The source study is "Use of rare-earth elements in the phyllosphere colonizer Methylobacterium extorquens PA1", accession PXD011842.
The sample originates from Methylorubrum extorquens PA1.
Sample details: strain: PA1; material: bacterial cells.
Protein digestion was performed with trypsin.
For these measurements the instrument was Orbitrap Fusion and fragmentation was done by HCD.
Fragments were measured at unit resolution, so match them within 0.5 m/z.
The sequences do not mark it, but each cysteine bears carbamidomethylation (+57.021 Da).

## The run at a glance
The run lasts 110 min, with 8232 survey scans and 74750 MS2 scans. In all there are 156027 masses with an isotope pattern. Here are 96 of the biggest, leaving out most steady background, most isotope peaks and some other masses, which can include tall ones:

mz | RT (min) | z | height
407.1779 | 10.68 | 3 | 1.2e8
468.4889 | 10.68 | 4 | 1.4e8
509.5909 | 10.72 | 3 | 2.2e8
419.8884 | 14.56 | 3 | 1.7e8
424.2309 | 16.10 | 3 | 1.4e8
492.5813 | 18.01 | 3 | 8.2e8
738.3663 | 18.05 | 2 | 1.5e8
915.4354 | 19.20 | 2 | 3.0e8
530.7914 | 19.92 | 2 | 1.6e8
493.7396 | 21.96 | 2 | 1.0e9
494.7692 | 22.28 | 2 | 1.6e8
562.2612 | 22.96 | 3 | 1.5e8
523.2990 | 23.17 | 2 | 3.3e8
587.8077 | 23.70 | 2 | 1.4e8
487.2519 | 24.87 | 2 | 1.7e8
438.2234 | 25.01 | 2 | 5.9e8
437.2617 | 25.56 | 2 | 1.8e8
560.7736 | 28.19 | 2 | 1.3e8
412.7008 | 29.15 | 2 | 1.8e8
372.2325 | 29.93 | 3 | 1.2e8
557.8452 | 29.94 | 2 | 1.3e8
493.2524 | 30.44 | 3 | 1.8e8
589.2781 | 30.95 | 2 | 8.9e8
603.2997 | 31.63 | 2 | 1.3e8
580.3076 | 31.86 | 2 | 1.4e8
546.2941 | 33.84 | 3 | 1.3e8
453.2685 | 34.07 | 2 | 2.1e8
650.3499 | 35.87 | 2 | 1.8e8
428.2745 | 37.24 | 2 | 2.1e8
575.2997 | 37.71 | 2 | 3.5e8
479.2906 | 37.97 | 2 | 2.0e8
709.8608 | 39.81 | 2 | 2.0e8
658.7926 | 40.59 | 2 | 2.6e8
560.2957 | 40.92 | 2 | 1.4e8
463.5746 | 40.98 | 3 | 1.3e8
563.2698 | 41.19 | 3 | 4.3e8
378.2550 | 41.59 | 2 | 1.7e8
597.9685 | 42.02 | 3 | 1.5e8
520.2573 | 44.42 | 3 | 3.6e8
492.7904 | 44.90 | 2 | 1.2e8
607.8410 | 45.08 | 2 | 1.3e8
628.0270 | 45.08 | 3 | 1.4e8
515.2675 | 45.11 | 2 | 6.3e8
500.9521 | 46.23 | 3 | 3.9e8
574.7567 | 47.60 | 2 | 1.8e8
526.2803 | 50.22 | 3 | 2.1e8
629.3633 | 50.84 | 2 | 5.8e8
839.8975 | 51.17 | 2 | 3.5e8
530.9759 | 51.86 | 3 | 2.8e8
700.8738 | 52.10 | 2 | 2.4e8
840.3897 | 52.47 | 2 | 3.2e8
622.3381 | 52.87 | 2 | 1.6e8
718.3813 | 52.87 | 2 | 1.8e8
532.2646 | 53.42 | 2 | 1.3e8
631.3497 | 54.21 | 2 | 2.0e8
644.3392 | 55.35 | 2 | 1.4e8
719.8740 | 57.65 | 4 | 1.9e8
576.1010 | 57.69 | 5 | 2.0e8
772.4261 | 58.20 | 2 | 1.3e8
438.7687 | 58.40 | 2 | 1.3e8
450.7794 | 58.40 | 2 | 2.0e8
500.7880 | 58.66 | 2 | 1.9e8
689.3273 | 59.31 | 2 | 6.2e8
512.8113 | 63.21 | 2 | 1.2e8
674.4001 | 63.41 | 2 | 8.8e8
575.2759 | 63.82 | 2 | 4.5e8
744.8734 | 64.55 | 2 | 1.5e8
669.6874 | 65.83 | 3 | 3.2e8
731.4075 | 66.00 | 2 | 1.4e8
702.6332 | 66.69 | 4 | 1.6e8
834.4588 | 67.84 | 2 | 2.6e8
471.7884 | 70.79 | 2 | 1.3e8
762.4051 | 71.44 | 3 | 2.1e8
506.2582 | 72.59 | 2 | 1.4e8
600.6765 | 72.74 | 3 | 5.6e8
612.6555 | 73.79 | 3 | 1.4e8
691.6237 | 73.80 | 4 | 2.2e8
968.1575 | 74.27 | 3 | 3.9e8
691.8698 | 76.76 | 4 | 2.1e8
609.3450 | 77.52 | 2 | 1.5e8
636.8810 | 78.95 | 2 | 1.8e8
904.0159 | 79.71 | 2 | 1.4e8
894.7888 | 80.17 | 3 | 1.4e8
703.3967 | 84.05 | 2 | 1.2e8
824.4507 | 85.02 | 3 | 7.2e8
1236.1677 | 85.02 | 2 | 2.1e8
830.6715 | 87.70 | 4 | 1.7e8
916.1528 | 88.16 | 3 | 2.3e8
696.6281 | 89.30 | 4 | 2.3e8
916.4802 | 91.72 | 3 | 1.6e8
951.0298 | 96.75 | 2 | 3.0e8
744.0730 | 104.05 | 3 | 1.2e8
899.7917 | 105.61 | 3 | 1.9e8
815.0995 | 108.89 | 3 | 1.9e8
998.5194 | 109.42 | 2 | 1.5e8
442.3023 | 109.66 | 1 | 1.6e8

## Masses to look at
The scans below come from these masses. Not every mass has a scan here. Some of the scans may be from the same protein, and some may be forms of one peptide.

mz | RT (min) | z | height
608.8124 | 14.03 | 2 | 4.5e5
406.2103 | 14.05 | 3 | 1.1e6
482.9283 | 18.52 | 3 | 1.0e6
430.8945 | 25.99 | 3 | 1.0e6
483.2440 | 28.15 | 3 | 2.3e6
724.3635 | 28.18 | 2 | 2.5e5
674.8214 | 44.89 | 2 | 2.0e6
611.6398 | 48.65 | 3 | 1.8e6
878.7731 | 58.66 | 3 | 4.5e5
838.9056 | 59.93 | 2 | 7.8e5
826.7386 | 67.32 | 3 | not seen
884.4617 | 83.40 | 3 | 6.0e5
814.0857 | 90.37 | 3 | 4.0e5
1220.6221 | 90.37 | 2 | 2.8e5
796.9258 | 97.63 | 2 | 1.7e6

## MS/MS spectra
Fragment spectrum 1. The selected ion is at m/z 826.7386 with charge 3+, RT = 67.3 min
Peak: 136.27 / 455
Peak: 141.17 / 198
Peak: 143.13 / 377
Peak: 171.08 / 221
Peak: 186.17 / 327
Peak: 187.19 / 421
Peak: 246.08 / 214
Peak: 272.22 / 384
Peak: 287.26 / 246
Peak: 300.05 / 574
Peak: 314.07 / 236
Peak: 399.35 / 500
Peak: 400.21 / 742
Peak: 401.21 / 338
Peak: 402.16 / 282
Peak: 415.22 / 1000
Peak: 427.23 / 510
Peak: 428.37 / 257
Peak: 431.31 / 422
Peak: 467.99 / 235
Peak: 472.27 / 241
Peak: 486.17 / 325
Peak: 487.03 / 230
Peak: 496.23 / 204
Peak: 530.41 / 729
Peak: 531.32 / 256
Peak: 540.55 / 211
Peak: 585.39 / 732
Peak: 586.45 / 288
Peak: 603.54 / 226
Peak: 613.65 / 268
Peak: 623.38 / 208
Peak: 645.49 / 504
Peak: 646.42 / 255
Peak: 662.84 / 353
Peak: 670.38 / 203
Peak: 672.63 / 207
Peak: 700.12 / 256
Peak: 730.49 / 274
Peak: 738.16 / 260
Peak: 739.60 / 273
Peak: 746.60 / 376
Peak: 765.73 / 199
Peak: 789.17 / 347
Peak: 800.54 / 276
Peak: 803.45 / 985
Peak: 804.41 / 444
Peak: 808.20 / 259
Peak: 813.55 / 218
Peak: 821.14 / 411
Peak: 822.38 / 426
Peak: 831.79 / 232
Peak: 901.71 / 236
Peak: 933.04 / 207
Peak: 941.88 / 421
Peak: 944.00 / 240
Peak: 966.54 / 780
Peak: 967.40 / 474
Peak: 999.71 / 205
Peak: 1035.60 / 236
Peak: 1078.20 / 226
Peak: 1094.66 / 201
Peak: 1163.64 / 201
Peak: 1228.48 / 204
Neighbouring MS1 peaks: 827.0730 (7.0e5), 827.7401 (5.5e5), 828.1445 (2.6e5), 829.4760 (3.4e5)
First choice: LWDVASGQQITGQQYGTDVANAR (99%)
Source protein: Tol-Pal system protein TolB (tolB, A0AAX3WHL1, Methylorubrum extorquens)
Ion assignments: 136.27 imm Y, 272.22 a2, 415.22 b3, 431.31 y4, 530.41 y5, 531.32 y5 13C, 585.39 b5, 586.45 b5 13C, 645.49 y6, 646.42 y6 13C, 746.60 y7, 803.45 y8, 804.41 y8 13C, 821.14 precursor-H2O³⁺, 966.54 y9, 967.40 y9 13C, 1094.66 y10

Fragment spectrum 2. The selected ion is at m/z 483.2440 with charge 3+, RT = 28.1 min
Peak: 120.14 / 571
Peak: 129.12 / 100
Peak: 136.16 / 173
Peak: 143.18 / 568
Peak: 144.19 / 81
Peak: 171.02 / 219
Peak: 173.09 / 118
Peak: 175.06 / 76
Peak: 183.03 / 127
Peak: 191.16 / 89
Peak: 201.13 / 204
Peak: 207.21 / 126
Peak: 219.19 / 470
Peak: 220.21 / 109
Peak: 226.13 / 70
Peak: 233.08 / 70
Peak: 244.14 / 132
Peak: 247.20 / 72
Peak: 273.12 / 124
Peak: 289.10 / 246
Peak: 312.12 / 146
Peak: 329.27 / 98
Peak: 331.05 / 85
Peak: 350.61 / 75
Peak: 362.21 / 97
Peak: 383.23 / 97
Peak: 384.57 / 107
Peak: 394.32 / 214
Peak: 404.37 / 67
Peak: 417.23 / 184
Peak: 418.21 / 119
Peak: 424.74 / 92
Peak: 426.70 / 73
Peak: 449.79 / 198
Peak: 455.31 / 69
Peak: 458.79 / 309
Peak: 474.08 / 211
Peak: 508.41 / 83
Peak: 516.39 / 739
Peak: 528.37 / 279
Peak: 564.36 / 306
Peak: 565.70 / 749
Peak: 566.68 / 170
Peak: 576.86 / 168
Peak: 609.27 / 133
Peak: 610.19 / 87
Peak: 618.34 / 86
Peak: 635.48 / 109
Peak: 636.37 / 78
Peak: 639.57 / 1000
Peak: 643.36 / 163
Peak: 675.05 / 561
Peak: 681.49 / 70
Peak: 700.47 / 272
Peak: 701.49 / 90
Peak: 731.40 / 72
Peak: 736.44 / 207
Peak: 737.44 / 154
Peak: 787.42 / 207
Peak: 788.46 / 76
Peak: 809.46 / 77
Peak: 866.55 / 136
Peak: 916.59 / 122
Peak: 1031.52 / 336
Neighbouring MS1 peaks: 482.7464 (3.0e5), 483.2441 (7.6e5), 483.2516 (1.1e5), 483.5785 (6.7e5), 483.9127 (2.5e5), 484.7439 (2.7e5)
First choice: VAFVDESGPKENR (99%)
Source protein: Tol-Pal system protein TolB (tolB, A0AAX3WHL1, Methylorubrum extorquens)
Ion assignments: 120.14 imm F, 143.18 a2, 171.02 b2, 175.06 y1, 289.10 y2, 331.05 b6²⁺, 350.61 y6²⁺, 394.32 y7²⁺ or b8-H2O²⁺, 417.23 b4, 418.21 y3, 426.70 y11³⁺, 458.79 y8²⁺, 516.39 y9²⁺, 565.70 y10²⁺, 639.57 y11²⁺, 643.36 y5, 675.05 y12²⁺, 700.47 y6, 701.49 y6 13C, 787.42 y7, 788.46 y7 13C, 916.59 y8, 1031.52 y9

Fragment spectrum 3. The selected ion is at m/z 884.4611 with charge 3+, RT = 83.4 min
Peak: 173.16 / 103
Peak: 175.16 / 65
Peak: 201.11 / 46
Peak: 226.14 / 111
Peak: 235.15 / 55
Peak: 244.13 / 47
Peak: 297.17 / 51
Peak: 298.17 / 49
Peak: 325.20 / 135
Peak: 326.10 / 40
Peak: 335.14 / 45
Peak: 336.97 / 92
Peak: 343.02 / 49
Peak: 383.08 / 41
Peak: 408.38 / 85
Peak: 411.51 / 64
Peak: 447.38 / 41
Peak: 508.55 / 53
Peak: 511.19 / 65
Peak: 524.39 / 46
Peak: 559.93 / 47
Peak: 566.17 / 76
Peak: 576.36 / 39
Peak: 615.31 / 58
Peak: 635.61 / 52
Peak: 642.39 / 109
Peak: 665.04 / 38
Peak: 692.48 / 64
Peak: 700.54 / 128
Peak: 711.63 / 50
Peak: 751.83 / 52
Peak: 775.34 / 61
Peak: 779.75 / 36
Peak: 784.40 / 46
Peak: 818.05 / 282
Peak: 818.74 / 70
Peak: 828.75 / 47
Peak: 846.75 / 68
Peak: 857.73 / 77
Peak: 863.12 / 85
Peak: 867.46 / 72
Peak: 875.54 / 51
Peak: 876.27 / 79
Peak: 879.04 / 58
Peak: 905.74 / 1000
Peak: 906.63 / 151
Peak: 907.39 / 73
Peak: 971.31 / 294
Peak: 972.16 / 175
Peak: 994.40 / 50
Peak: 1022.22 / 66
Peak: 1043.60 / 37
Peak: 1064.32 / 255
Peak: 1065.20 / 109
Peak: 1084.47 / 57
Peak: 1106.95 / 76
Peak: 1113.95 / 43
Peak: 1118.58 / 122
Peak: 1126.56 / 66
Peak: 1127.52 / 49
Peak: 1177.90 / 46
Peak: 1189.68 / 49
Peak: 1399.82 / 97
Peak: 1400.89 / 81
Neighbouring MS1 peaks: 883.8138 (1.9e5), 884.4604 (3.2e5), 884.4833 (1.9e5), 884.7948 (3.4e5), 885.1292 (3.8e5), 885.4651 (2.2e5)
First choice: SLPGAVWMPGAGGAPLAPEKEEAFLR (99%)
Source protein: Uncharacterized protein (TK0001_4202, A0A2N9ATY2, Methylorubrum extorquens)
Ion assignments: 173.16 a2, 175.16 y1, 201.11 b2, 408.38 b5-H2O, 559.93 y9²⁺, 700.54 y12²⁺, 818.05 y24³⁺, 875.54 y7-NH3, 905.74 y18²⁺, 971.31 y19²⁺, 1064.32 y20²⁺, 1118.58 y9, 1177.90 y23²⁺, 1189.68 y10, 1399.82 y12, 1400.89 y12 13C

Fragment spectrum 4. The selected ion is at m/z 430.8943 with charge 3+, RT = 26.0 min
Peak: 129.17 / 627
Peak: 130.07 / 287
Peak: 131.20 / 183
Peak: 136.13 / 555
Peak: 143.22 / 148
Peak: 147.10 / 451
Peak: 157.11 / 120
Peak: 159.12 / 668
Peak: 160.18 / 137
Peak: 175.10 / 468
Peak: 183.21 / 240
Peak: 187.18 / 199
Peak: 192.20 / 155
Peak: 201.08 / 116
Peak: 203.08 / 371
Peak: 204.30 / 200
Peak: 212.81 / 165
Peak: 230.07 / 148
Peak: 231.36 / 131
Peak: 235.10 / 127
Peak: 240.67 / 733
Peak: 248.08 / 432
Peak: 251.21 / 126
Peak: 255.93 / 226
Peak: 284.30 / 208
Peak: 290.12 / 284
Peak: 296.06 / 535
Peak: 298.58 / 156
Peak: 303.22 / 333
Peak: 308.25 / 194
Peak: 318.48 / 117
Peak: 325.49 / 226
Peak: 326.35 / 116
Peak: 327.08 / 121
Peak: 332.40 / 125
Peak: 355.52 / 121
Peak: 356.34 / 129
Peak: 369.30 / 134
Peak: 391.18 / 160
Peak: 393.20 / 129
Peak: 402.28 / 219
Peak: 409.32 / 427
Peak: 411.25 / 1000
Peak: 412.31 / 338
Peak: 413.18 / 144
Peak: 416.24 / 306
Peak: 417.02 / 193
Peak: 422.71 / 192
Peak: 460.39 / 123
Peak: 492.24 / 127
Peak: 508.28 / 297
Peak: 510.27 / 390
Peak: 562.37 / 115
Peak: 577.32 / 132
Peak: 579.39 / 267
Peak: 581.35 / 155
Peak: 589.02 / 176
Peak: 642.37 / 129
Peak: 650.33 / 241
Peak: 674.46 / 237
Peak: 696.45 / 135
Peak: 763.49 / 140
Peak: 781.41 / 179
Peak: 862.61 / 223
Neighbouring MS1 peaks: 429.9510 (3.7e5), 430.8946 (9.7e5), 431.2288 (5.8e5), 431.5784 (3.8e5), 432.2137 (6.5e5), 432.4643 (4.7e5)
First choice: TGHLVSDAVYTK (99%)
Source protein: Tol-Pal system protein TolB (tolB, A0AAX3WHL1, Methylorubrum extorquens)
Ion assignments: 129.17 y1-H2O, 136.13 imm Y, 147.10 y1, 159.12 b2, 248.08 y2, 296.06 b3, 391.18 b8²⁺ or b4-H2O, 393.20 y3-H2O, 409.32 b4, 411.25 y3, 412.31 y3 13C, 492.24 y4-H2O, 508.28 b5, 510.27 y4, 577.32 b6-H2O, 581.35 y5, 696.45 y6, 781.41 b8

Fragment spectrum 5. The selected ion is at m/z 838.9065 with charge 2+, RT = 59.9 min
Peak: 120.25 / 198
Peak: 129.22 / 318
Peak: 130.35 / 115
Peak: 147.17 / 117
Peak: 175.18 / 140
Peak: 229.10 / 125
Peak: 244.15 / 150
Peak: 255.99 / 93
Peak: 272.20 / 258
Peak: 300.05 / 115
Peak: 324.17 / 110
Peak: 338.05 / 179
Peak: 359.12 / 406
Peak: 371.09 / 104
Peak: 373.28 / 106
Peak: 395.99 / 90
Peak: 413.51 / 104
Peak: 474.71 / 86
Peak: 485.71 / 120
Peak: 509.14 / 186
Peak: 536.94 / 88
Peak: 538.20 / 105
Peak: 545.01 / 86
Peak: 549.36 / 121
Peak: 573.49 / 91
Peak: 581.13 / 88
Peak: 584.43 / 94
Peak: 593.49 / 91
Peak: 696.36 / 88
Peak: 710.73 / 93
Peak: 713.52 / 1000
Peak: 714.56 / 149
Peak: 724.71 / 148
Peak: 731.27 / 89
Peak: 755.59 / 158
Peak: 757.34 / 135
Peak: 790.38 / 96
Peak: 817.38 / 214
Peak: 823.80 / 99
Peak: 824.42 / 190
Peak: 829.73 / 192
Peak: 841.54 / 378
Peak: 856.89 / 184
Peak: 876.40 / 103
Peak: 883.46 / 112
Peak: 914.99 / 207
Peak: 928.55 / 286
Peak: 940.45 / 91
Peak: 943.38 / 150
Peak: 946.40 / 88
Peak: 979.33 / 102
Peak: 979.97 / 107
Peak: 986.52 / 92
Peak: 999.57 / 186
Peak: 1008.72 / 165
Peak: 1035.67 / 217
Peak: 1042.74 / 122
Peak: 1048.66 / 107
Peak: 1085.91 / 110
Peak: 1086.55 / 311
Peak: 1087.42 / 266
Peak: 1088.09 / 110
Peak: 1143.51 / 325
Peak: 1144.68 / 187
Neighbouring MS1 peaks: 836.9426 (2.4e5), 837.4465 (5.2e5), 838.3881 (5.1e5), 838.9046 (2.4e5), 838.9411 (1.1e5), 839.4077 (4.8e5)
First choice: LSFGEGSASQPAWSPR (99%)
Source protein: Tol-Pal system protein TolB (tolB, A0AAX3WHL1, Methylorubrum extorquens)
Ion assignments: 120.25 imm F, 175.18 y1, 272.20 y2, 359.12 y3, 696.36 y6-NH3, 713.52 y6, 714.56 y6 13C, 824.42 y7-NH3, 841.54 y7, 928.55 y8, 946.40 b10-H2O, 999.57 y9, 1086.55 y10, 1087.42 y10 13C, 1143.51 y11, 1144.68 y11 13C

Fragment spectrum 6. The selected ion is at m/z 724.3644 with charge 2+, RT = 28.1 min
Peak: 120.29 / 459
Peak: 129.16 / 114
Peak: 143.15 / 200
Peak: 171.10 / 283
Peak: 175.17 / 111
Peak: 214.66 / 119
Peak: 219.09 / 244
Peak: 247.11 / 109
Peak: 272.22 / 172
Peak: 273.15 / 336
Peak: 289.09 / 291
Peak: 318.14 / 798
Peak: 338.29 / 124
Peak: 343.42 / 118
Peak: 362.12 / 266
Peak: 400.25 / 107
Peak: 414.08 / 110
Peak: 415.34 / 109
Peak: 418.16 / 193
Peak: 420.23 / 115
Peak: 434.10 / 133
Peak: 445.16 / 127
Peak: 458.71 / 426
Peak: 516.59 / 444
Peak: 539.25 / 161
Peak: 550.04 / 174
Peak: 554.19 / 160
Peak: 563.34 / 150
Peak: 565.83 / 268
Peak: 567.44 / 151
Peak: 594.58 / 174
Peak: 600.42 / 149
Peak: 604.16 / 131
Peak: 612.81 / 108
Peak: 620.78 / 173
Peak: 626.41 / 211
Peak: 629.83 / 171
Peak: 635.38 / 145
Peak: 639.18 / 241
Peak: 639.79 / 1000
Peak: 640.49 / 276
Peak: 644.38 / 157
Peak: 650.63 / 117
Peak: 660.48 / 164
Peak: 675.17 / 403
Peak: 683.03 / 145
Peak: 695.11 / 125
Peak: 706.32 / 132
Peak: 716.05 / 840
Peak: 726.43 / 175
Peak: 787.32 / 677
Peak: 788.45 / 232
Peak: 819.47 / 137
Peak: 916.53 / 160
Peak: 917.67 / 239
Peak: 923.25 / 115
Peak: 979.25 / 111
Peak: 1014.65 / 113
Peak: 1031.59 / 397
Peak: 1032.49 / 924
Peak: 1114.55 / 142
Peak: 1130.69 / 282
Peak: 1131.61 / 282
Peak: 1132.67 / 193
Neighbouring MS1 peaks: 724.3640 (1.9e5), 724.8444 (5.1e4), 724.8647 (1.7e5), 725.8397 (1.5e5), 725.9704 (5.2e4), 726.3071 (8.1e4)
Same neutral mass as scan 2, in a different charge state and at about the same time. Shared peaks include scan 2's y7, y8, y8²⁺, y9, y9²⁺, y10²⁺, y11²⁺ and y12²⁺.
First choice: VAFVDESGPKENR (99%)
Source protein: Tol-Pal system protein TolB (tolB, A0AAX3WHL1, Methylorubrum extorquens)
Ion assignments: 120.29 imm F, 143.15 a2, 171.10 b2, 175.17 y1, 289.09 y2, 318.14 b3, 400.25 y3-H2O or b4-NH3, 418.16 y3, 458.71 y8²⁺, 516.59 y9²⁺, 565.83 y10²⁺, 639.79 y11²⁺, 675.17 y12²⁺, 787.32 y7, 788.45 y7 13C, 916.53 y8, 1031.59 y9, 1130.69 y10

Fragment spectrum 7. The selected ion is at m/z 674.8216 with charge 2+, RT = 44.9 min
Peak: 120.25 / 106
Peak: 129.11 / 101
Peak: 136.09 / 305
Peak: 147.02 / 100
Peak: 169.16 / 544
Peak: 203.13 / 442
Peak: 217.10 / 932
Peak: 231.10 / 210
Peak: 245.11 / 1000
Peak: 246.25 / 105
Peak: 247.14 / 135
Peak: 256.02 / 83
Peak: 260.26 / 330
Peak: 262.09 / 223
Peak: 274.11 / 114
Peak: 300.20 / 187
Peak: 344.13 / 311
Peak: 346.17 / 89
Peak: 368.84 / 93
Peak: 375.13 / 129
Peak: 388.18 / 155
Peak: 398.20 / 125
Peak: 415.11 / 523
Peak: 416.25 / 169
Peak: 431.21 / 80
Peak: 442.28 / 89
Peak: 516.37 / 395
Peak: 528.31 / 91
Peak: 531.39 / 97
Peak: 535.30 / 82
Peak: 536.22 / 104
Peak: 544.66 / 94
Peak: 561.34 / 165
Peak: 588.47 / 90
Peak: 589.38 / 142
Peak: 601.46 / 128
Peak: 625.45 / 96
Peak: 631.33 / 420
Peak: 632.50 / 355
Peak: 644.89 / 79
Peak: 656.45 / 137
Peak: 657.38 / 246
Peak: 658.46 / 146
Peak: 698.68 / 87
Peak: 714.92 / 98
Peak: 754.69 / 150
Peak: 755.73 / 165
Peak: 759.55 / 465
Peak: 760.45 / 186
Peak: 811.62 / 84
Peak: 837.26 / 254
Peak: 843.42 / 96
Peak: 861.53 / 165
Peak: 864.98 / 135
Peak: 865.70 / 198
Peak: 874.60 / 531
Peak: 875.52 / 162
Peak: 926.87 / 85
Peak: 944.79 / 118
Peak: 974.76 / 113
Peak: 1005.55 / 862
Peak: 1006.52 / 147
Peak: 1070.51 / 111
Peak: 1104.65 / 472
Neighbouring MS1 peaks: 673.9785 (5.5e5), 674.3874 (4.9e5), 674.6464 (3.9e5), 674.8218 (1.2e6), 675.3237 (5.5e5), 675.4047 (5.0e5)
First choice: LMVMDQDGANVR (99%)
Source protein: Tol-Pal system protein TolB (tolB, A0AAX3WHL1, Methylorubrum extorquens)
Ion assignments: 217.10 a2, 245.11 b2, 274.11 y2, 344.13 b3, 388.18 y3, 442.28 y4-NH3, 516.37 y5, 631.33 y6, 759.55 y7, 760.45 y7 13C, 874.60 y8, 875.52 y8 13C, 1005.55 y9, 1006.52 y9 13C, 1104.65 y10

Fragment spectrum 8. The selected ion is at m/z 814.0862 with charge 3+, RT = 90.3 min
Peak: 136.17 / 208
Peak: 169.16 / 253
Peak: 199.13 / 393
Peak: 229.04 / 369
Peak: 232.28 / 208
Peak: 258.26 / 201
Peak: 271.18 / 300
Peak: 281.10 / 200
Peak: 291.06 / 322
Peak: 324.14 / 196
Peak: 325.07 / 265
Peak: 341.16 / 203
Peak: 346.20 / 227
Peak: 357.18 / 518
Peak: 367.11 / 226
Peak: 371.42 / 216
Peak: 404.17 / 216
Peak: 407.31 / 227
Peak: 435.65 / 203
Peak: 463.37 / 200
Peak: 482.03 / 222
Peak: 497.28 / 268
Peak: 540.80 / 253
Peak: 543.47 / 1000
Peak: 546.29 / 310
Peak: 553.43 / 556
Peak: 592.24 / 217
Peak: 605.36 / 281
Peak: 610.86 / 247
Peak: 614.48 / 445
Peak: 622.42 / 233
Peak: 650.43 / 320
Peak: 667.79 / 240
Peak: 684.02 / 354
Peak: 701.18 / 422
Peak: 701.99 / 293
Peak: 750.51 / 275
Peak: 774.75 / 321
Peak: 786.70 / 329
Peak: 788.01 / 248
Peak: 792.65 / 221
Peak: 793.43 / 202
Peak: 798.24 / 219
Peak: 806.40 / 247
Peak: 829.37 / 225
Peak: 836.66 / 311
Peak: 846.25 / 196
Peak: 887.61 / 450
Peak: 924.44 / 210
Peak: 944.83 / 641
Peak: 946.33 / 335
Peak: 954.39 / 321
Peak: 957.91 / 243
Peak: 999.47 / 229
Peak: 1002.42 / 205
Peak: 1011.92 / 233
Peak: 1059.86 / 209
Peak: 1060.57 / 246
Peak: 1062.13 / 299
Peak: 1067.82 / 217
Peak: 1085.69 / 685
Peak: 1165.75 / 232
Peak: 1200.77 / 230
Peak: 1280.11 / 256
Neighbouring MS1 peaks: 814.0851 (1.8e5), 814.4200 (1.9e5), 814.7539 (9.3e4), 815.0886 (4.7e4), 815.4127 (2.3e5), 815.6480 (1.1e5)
First choice: VEQPVPTPSFASDPTWSPLLSGK (99%)
Source protein: Tol-Pal system protein TolB (tolB, A0AAX3WHL1, Methylorubrum extorquens)
Ion assignments: 229.04 b2, 291.06 y3, 357.18 b3, 404.17 y4, 543.47 y10²⁺, 553.43 b5, 614.48 y6, 622.42 a6, 650.43 b6, 887.61 y8, 944.83 y18²⁺, 1085.69 y10, 1200.77 y11

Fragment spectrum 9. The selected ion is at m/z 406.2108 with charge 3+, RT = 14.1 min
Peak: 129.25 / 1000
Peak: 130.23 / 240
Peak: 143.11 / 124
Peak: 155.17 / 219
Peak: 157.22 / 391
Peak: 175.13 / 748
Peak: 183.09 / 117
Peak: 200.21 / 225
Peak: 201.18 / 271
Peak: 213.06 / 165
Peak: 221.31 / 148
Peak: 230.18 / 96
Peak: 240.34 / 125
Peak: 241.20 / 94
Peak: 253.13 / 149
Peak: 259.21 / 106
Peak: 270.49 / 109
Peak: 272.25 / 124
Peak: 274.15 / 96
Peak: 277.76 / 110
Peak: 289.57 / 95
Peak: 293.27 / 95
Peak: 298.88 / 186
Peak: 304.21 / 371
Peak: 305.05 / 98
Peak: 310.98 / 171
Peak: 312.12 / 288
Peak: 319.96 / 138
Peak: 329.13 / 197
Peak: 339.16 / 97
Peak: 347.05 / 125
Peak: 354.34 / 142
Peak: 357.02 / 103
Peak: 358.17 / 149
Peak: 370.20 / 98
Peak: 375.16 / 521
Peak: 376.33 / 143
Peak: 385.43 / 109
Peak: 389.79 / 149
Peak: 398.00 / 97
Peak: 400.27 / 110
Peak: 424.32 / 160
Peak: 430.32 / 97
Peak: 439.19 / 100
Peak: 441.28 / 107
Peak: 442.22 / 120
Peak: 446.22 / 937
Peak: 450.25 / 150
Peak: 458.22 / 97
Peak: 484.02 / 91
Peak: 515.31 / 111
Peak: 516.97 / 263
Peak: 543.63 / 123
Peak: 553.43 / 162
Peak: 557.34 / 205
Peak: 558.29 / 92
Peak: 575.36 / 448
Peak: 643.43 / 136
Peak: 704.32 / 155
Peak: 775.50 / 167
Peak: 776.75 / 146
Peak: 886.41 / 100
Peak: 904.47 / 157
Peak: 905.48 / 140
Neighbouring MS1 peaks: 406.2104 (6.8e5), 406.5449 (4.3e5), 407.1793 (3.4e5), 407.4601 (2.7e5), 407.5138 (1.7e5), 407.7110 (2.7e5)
First choice: LAKEAEEAAER (99%)
Source protein: Uncharacterized protein (BK022_20080, A0A1S1P2M0, Methylorubrum extorquens)
Ion assignments: 175.13 y1, 304.21 y2, 358.17 y3-NH3, 375.16 y3, 376.33 y3 13C, 400.27 precursor-H2O³⁺, 424.32 b4-H2O, 442.22 b4, 446.22 y4, 516.97 y9²⁺, 575.36 y5, 704.32 y6, 904.47 y8

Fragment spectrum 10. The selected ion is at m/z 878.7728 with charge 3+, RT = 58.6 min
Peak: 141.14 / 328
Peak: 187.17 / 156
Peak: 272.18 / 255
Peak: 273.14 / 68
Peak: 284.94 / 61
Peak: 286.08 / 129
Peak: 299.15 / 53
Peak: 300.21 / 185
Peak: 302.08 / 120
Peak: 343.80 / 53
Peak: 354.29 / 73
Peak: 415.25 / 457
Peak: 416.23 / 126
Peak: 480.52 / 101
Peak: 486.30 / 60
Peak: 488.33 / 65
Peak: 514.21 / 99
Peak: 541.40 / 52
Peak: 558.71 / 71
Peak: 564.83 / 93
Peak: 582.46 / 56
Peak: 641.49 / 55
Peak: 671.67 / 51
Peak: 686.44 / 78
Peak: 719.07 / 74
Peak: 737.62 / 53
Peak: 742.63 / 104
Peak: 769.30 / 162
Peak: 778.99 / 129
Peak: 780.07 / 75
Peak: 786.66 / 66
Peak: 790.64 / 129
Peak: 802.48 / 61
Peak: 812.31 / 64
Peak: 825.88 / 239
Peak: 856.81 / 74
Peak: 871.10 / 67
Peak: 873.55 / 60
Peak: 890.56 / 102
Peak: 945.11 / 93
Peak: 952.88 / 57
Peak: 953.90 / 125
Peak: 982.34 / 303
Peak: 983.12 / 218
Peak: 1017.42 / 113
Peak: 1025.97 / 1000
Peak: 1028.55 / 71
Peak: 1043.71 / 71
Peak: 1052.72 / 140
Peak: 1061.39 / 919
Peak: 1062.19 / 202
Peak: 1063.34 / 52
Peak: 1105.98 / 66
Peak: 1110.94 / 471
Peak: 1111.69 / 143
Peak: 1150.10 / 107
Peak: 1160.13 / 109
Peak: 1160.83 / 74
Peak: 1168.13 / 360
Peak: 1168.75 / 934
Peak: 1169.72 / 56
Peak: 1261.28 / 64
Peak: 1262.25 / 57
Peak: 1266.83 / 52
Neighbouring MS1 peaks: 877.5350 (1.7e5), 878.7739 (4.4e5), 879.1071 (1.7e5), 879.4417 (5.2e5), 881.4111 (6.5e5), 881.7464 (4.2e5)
First choice: LWDVASGQQITGQQYGTDVANARR (90%)
Source protein: Tol-Pal system protein TolB (tolB, A0AAX3WHL1, Methylorubrum extorquens)
Ion assignments: 272.18 a2, 300.21 b2, 343.80 y6²⁺, 415.25 b3, 416.23 b3 13C, 480.52 y9²⁺, 486.30 a4, 514.21 b4, 686.44 y6, 769.30 y14²⁺, 825.88 y15²⁺, 953.90 y17²⁺, 982.34 y18²⁺, 1025.97 y19²⁺, 1061.39 y20²⁺, 1110.94 y21²⁺, 1168.13 y22²⁺, 1261.28 y23²⁺

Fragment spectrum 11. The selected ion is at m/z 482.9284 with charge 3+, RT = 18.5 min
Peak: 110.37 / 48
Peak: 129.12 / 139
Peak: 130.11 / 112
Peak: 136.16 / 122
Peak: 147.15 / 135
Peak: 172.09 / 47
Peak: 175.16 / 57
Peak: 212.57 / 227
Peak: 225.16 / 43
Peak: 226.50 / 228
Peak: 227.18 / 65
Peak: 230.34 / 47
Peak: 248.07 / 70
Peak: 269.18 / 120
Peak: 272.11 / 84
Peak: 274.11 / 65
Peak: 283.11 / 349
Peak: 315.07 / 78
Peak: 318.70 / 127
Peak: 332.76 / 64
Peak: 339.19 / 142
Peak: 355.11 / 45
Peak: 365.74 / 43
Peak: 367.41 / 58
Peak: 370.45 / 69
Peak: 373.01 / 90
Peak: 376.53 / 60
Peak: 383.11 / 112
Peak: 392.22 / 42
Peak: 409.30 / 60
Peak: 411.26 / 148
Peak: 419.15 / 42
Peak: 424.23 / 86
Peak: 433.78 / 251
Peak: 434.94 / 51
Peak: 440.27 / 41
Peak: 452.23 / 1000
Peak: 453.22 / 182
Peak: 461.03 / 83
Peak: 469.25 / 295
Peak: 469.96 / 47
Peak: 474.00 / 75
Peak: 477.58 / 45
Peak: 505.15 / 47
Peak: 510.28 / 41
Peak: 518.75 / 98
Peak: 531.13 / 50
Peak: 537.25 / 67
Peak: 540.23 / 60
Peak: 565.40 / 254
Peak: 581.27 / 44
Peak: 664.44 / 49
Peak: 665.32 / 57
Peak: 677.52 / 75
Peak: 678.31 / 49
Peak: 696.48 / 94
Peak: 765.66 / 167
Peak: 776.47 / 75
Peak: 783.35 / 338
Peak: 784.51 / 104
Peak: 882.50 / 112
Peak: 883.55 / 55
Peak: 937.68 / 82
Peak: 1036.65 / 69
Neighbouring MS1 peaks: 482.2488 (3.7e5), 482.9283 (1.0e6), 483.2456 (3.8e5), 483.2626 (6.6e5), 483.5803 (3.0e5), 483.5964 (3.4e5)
Relative to scan 4, this peptide measures about 156.10 Da heavier. Recurring here: that scan's y1, y2, y3, y4, y5 and y6. Shifted by that mass: scan 4's b2 to 315.07 (b3 here), b3 to 452.23 (b4 here), b4 to 565.40 (b5 here), b5 to 664.44 (b6 here).
First choice: RTGHLVSDAVYTK (99%)
Source protein: Tol-Pal system protein TolB (tolB, A0AAX3WHL1, Methylorubrum extorquens)
Ion assignments: 129.12 a1 or y1-H2O, 136.16 imm Y, 147.15 y1, 248.07 y2, 283.11 b5²⁺, 315.07 b3, 332.76 b6²⁺, 392.22 y7²⁺, 411.26 y3, 424.23 a4, 433.78 b8²⁺, 452.23 b4, 453.22 b4 13C, 469.25 b9²⁺, 510.28 y4, 518.75 b10²⁺, 565.40 b5, 581.27 y5, 664.44 b6, 696.48 y6, 783.35 y7, 784.51 y7 13C, 882.50 y8, 883.55 y8 13C, 1036.65 b10

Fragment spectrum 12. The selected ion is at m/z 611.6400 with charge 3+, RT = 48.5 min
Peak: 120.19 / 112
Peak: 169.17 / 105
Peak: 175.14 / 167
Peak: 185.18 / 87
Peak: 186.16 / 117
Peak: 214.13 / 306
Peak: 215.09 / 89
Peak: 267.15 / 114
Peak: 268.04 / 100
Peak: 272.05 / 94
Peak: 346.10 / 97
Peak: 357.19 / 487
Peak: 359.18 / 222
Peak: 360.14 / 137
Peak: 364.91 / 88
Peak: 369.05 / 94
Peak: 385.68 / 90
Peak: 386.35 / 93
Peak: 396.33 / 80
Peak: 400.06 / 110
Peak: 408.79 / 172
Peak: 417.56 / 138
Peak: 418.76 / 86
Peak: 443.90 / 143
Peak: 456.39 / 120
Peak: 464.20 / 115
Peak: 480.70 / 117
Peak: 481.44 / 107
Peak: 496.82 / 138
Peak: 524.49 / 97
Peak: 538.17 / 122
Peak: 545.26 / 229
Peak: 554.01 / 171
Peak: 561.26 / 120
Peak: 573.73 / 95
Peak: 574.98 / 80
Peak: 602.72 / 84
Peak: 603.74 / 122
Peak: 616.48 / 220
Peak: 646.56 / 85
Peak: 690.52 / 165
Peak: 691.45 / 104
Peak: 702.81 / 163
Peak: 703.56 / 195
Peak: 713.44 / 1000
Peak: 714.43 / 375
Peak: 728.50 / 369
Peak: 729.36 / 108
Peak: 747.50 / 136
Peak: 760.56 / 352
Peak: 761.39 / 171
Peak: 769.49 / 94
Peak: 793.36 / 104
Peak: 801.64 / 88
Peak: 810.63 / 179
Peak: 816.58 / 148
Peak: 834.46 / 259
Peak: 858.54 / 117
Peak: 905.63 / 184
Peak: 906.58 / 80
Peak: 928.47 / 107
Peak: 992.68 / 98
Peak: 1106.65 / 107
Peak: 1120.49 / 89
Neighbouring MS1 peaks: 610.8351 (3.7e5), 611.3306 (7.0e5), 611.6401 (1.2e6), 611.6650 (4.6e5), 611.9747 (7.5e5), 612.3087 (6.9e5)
Against scan 5, the neutral mass is about 156.10 Da heavier. Recurring here: that scan's y1, y2, y3, y6 and y8.
First choice: RLSFGEGSASQPAWSPR (99%)
Source protein: Tol-Pal system protein TolB (tolB, A0AAX3WHL1, Methylorubrum extorquens)
Ion assignments: 120.19 imm F, 175.14 y1, 272.05 y2, 357.19 b3, 359.18 y3, 496.82 b10²⁺, 545.26 y4, 561.26 b5 or b11²⁺, 616.48 y5, 690.52 b6, 713.44 y6, 714.43 y6 13C, 747.50 b7, 834.46 b8, 905.63 b9, 906.58 b9 13C, 928.47 y8, 992.68 b10, 1120.49 b11

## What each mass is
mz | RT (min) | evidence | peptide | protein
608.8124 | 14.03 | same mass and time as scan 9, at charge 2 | LAKEAEEAAER | Uncharacterized protein (A0A1S1P2M0)
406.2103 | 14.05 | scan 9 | LAKEAEEAAER | Uncharacterized protein (A0A1S1P2M0)
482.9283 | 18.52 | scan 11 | RTGHLVSDAVYTK | tolB
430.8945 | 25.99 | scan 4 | TGHLVSDAVYTK | tolB
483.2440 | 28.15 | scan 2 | VAFVDESGPKENR | tolB
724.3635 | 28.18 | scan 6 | VAFVDESGPKENR | tolB
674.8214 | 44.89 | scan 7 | LMVMDQDGANVR | tolB
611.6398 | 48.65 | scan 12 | RLSFGEGSASQPAWSPR | tolB
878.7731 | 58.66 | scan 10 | LWDVASGQQITGQQYGTDVANARR | tolB
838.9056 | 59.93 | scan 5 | LSFGEGSASQPAWSPR | tolB
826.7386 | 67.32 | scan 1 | LWDVASGQQITGQQYGTDVANAR | tolB
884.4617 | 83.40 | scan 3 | SLPGAVWMPGAGGAPLAPEKEEAFLR | Uncharacterized protein (A0A2N9ATY2)
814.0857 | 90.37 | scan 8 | VEQPVPTPSFASDPTWSPLLSGK | tolB
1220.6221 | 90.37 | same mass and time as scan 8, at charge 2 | VEQPVPTPSFASDPTWSPLLSGK | tolB
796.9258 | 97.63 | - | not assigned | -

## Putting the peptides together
- Scans 1, 2, 4, 5, 6, 7, 8, 10, 11 and 12: 9 peptides of Tol-Pal system protein TolB (tolB, A0AAX3WHL1, Methylorubrum extorquens). These scans cover residues 129-164, 176-188, 192-203, 338-354 and 424-446 of its 446 residues.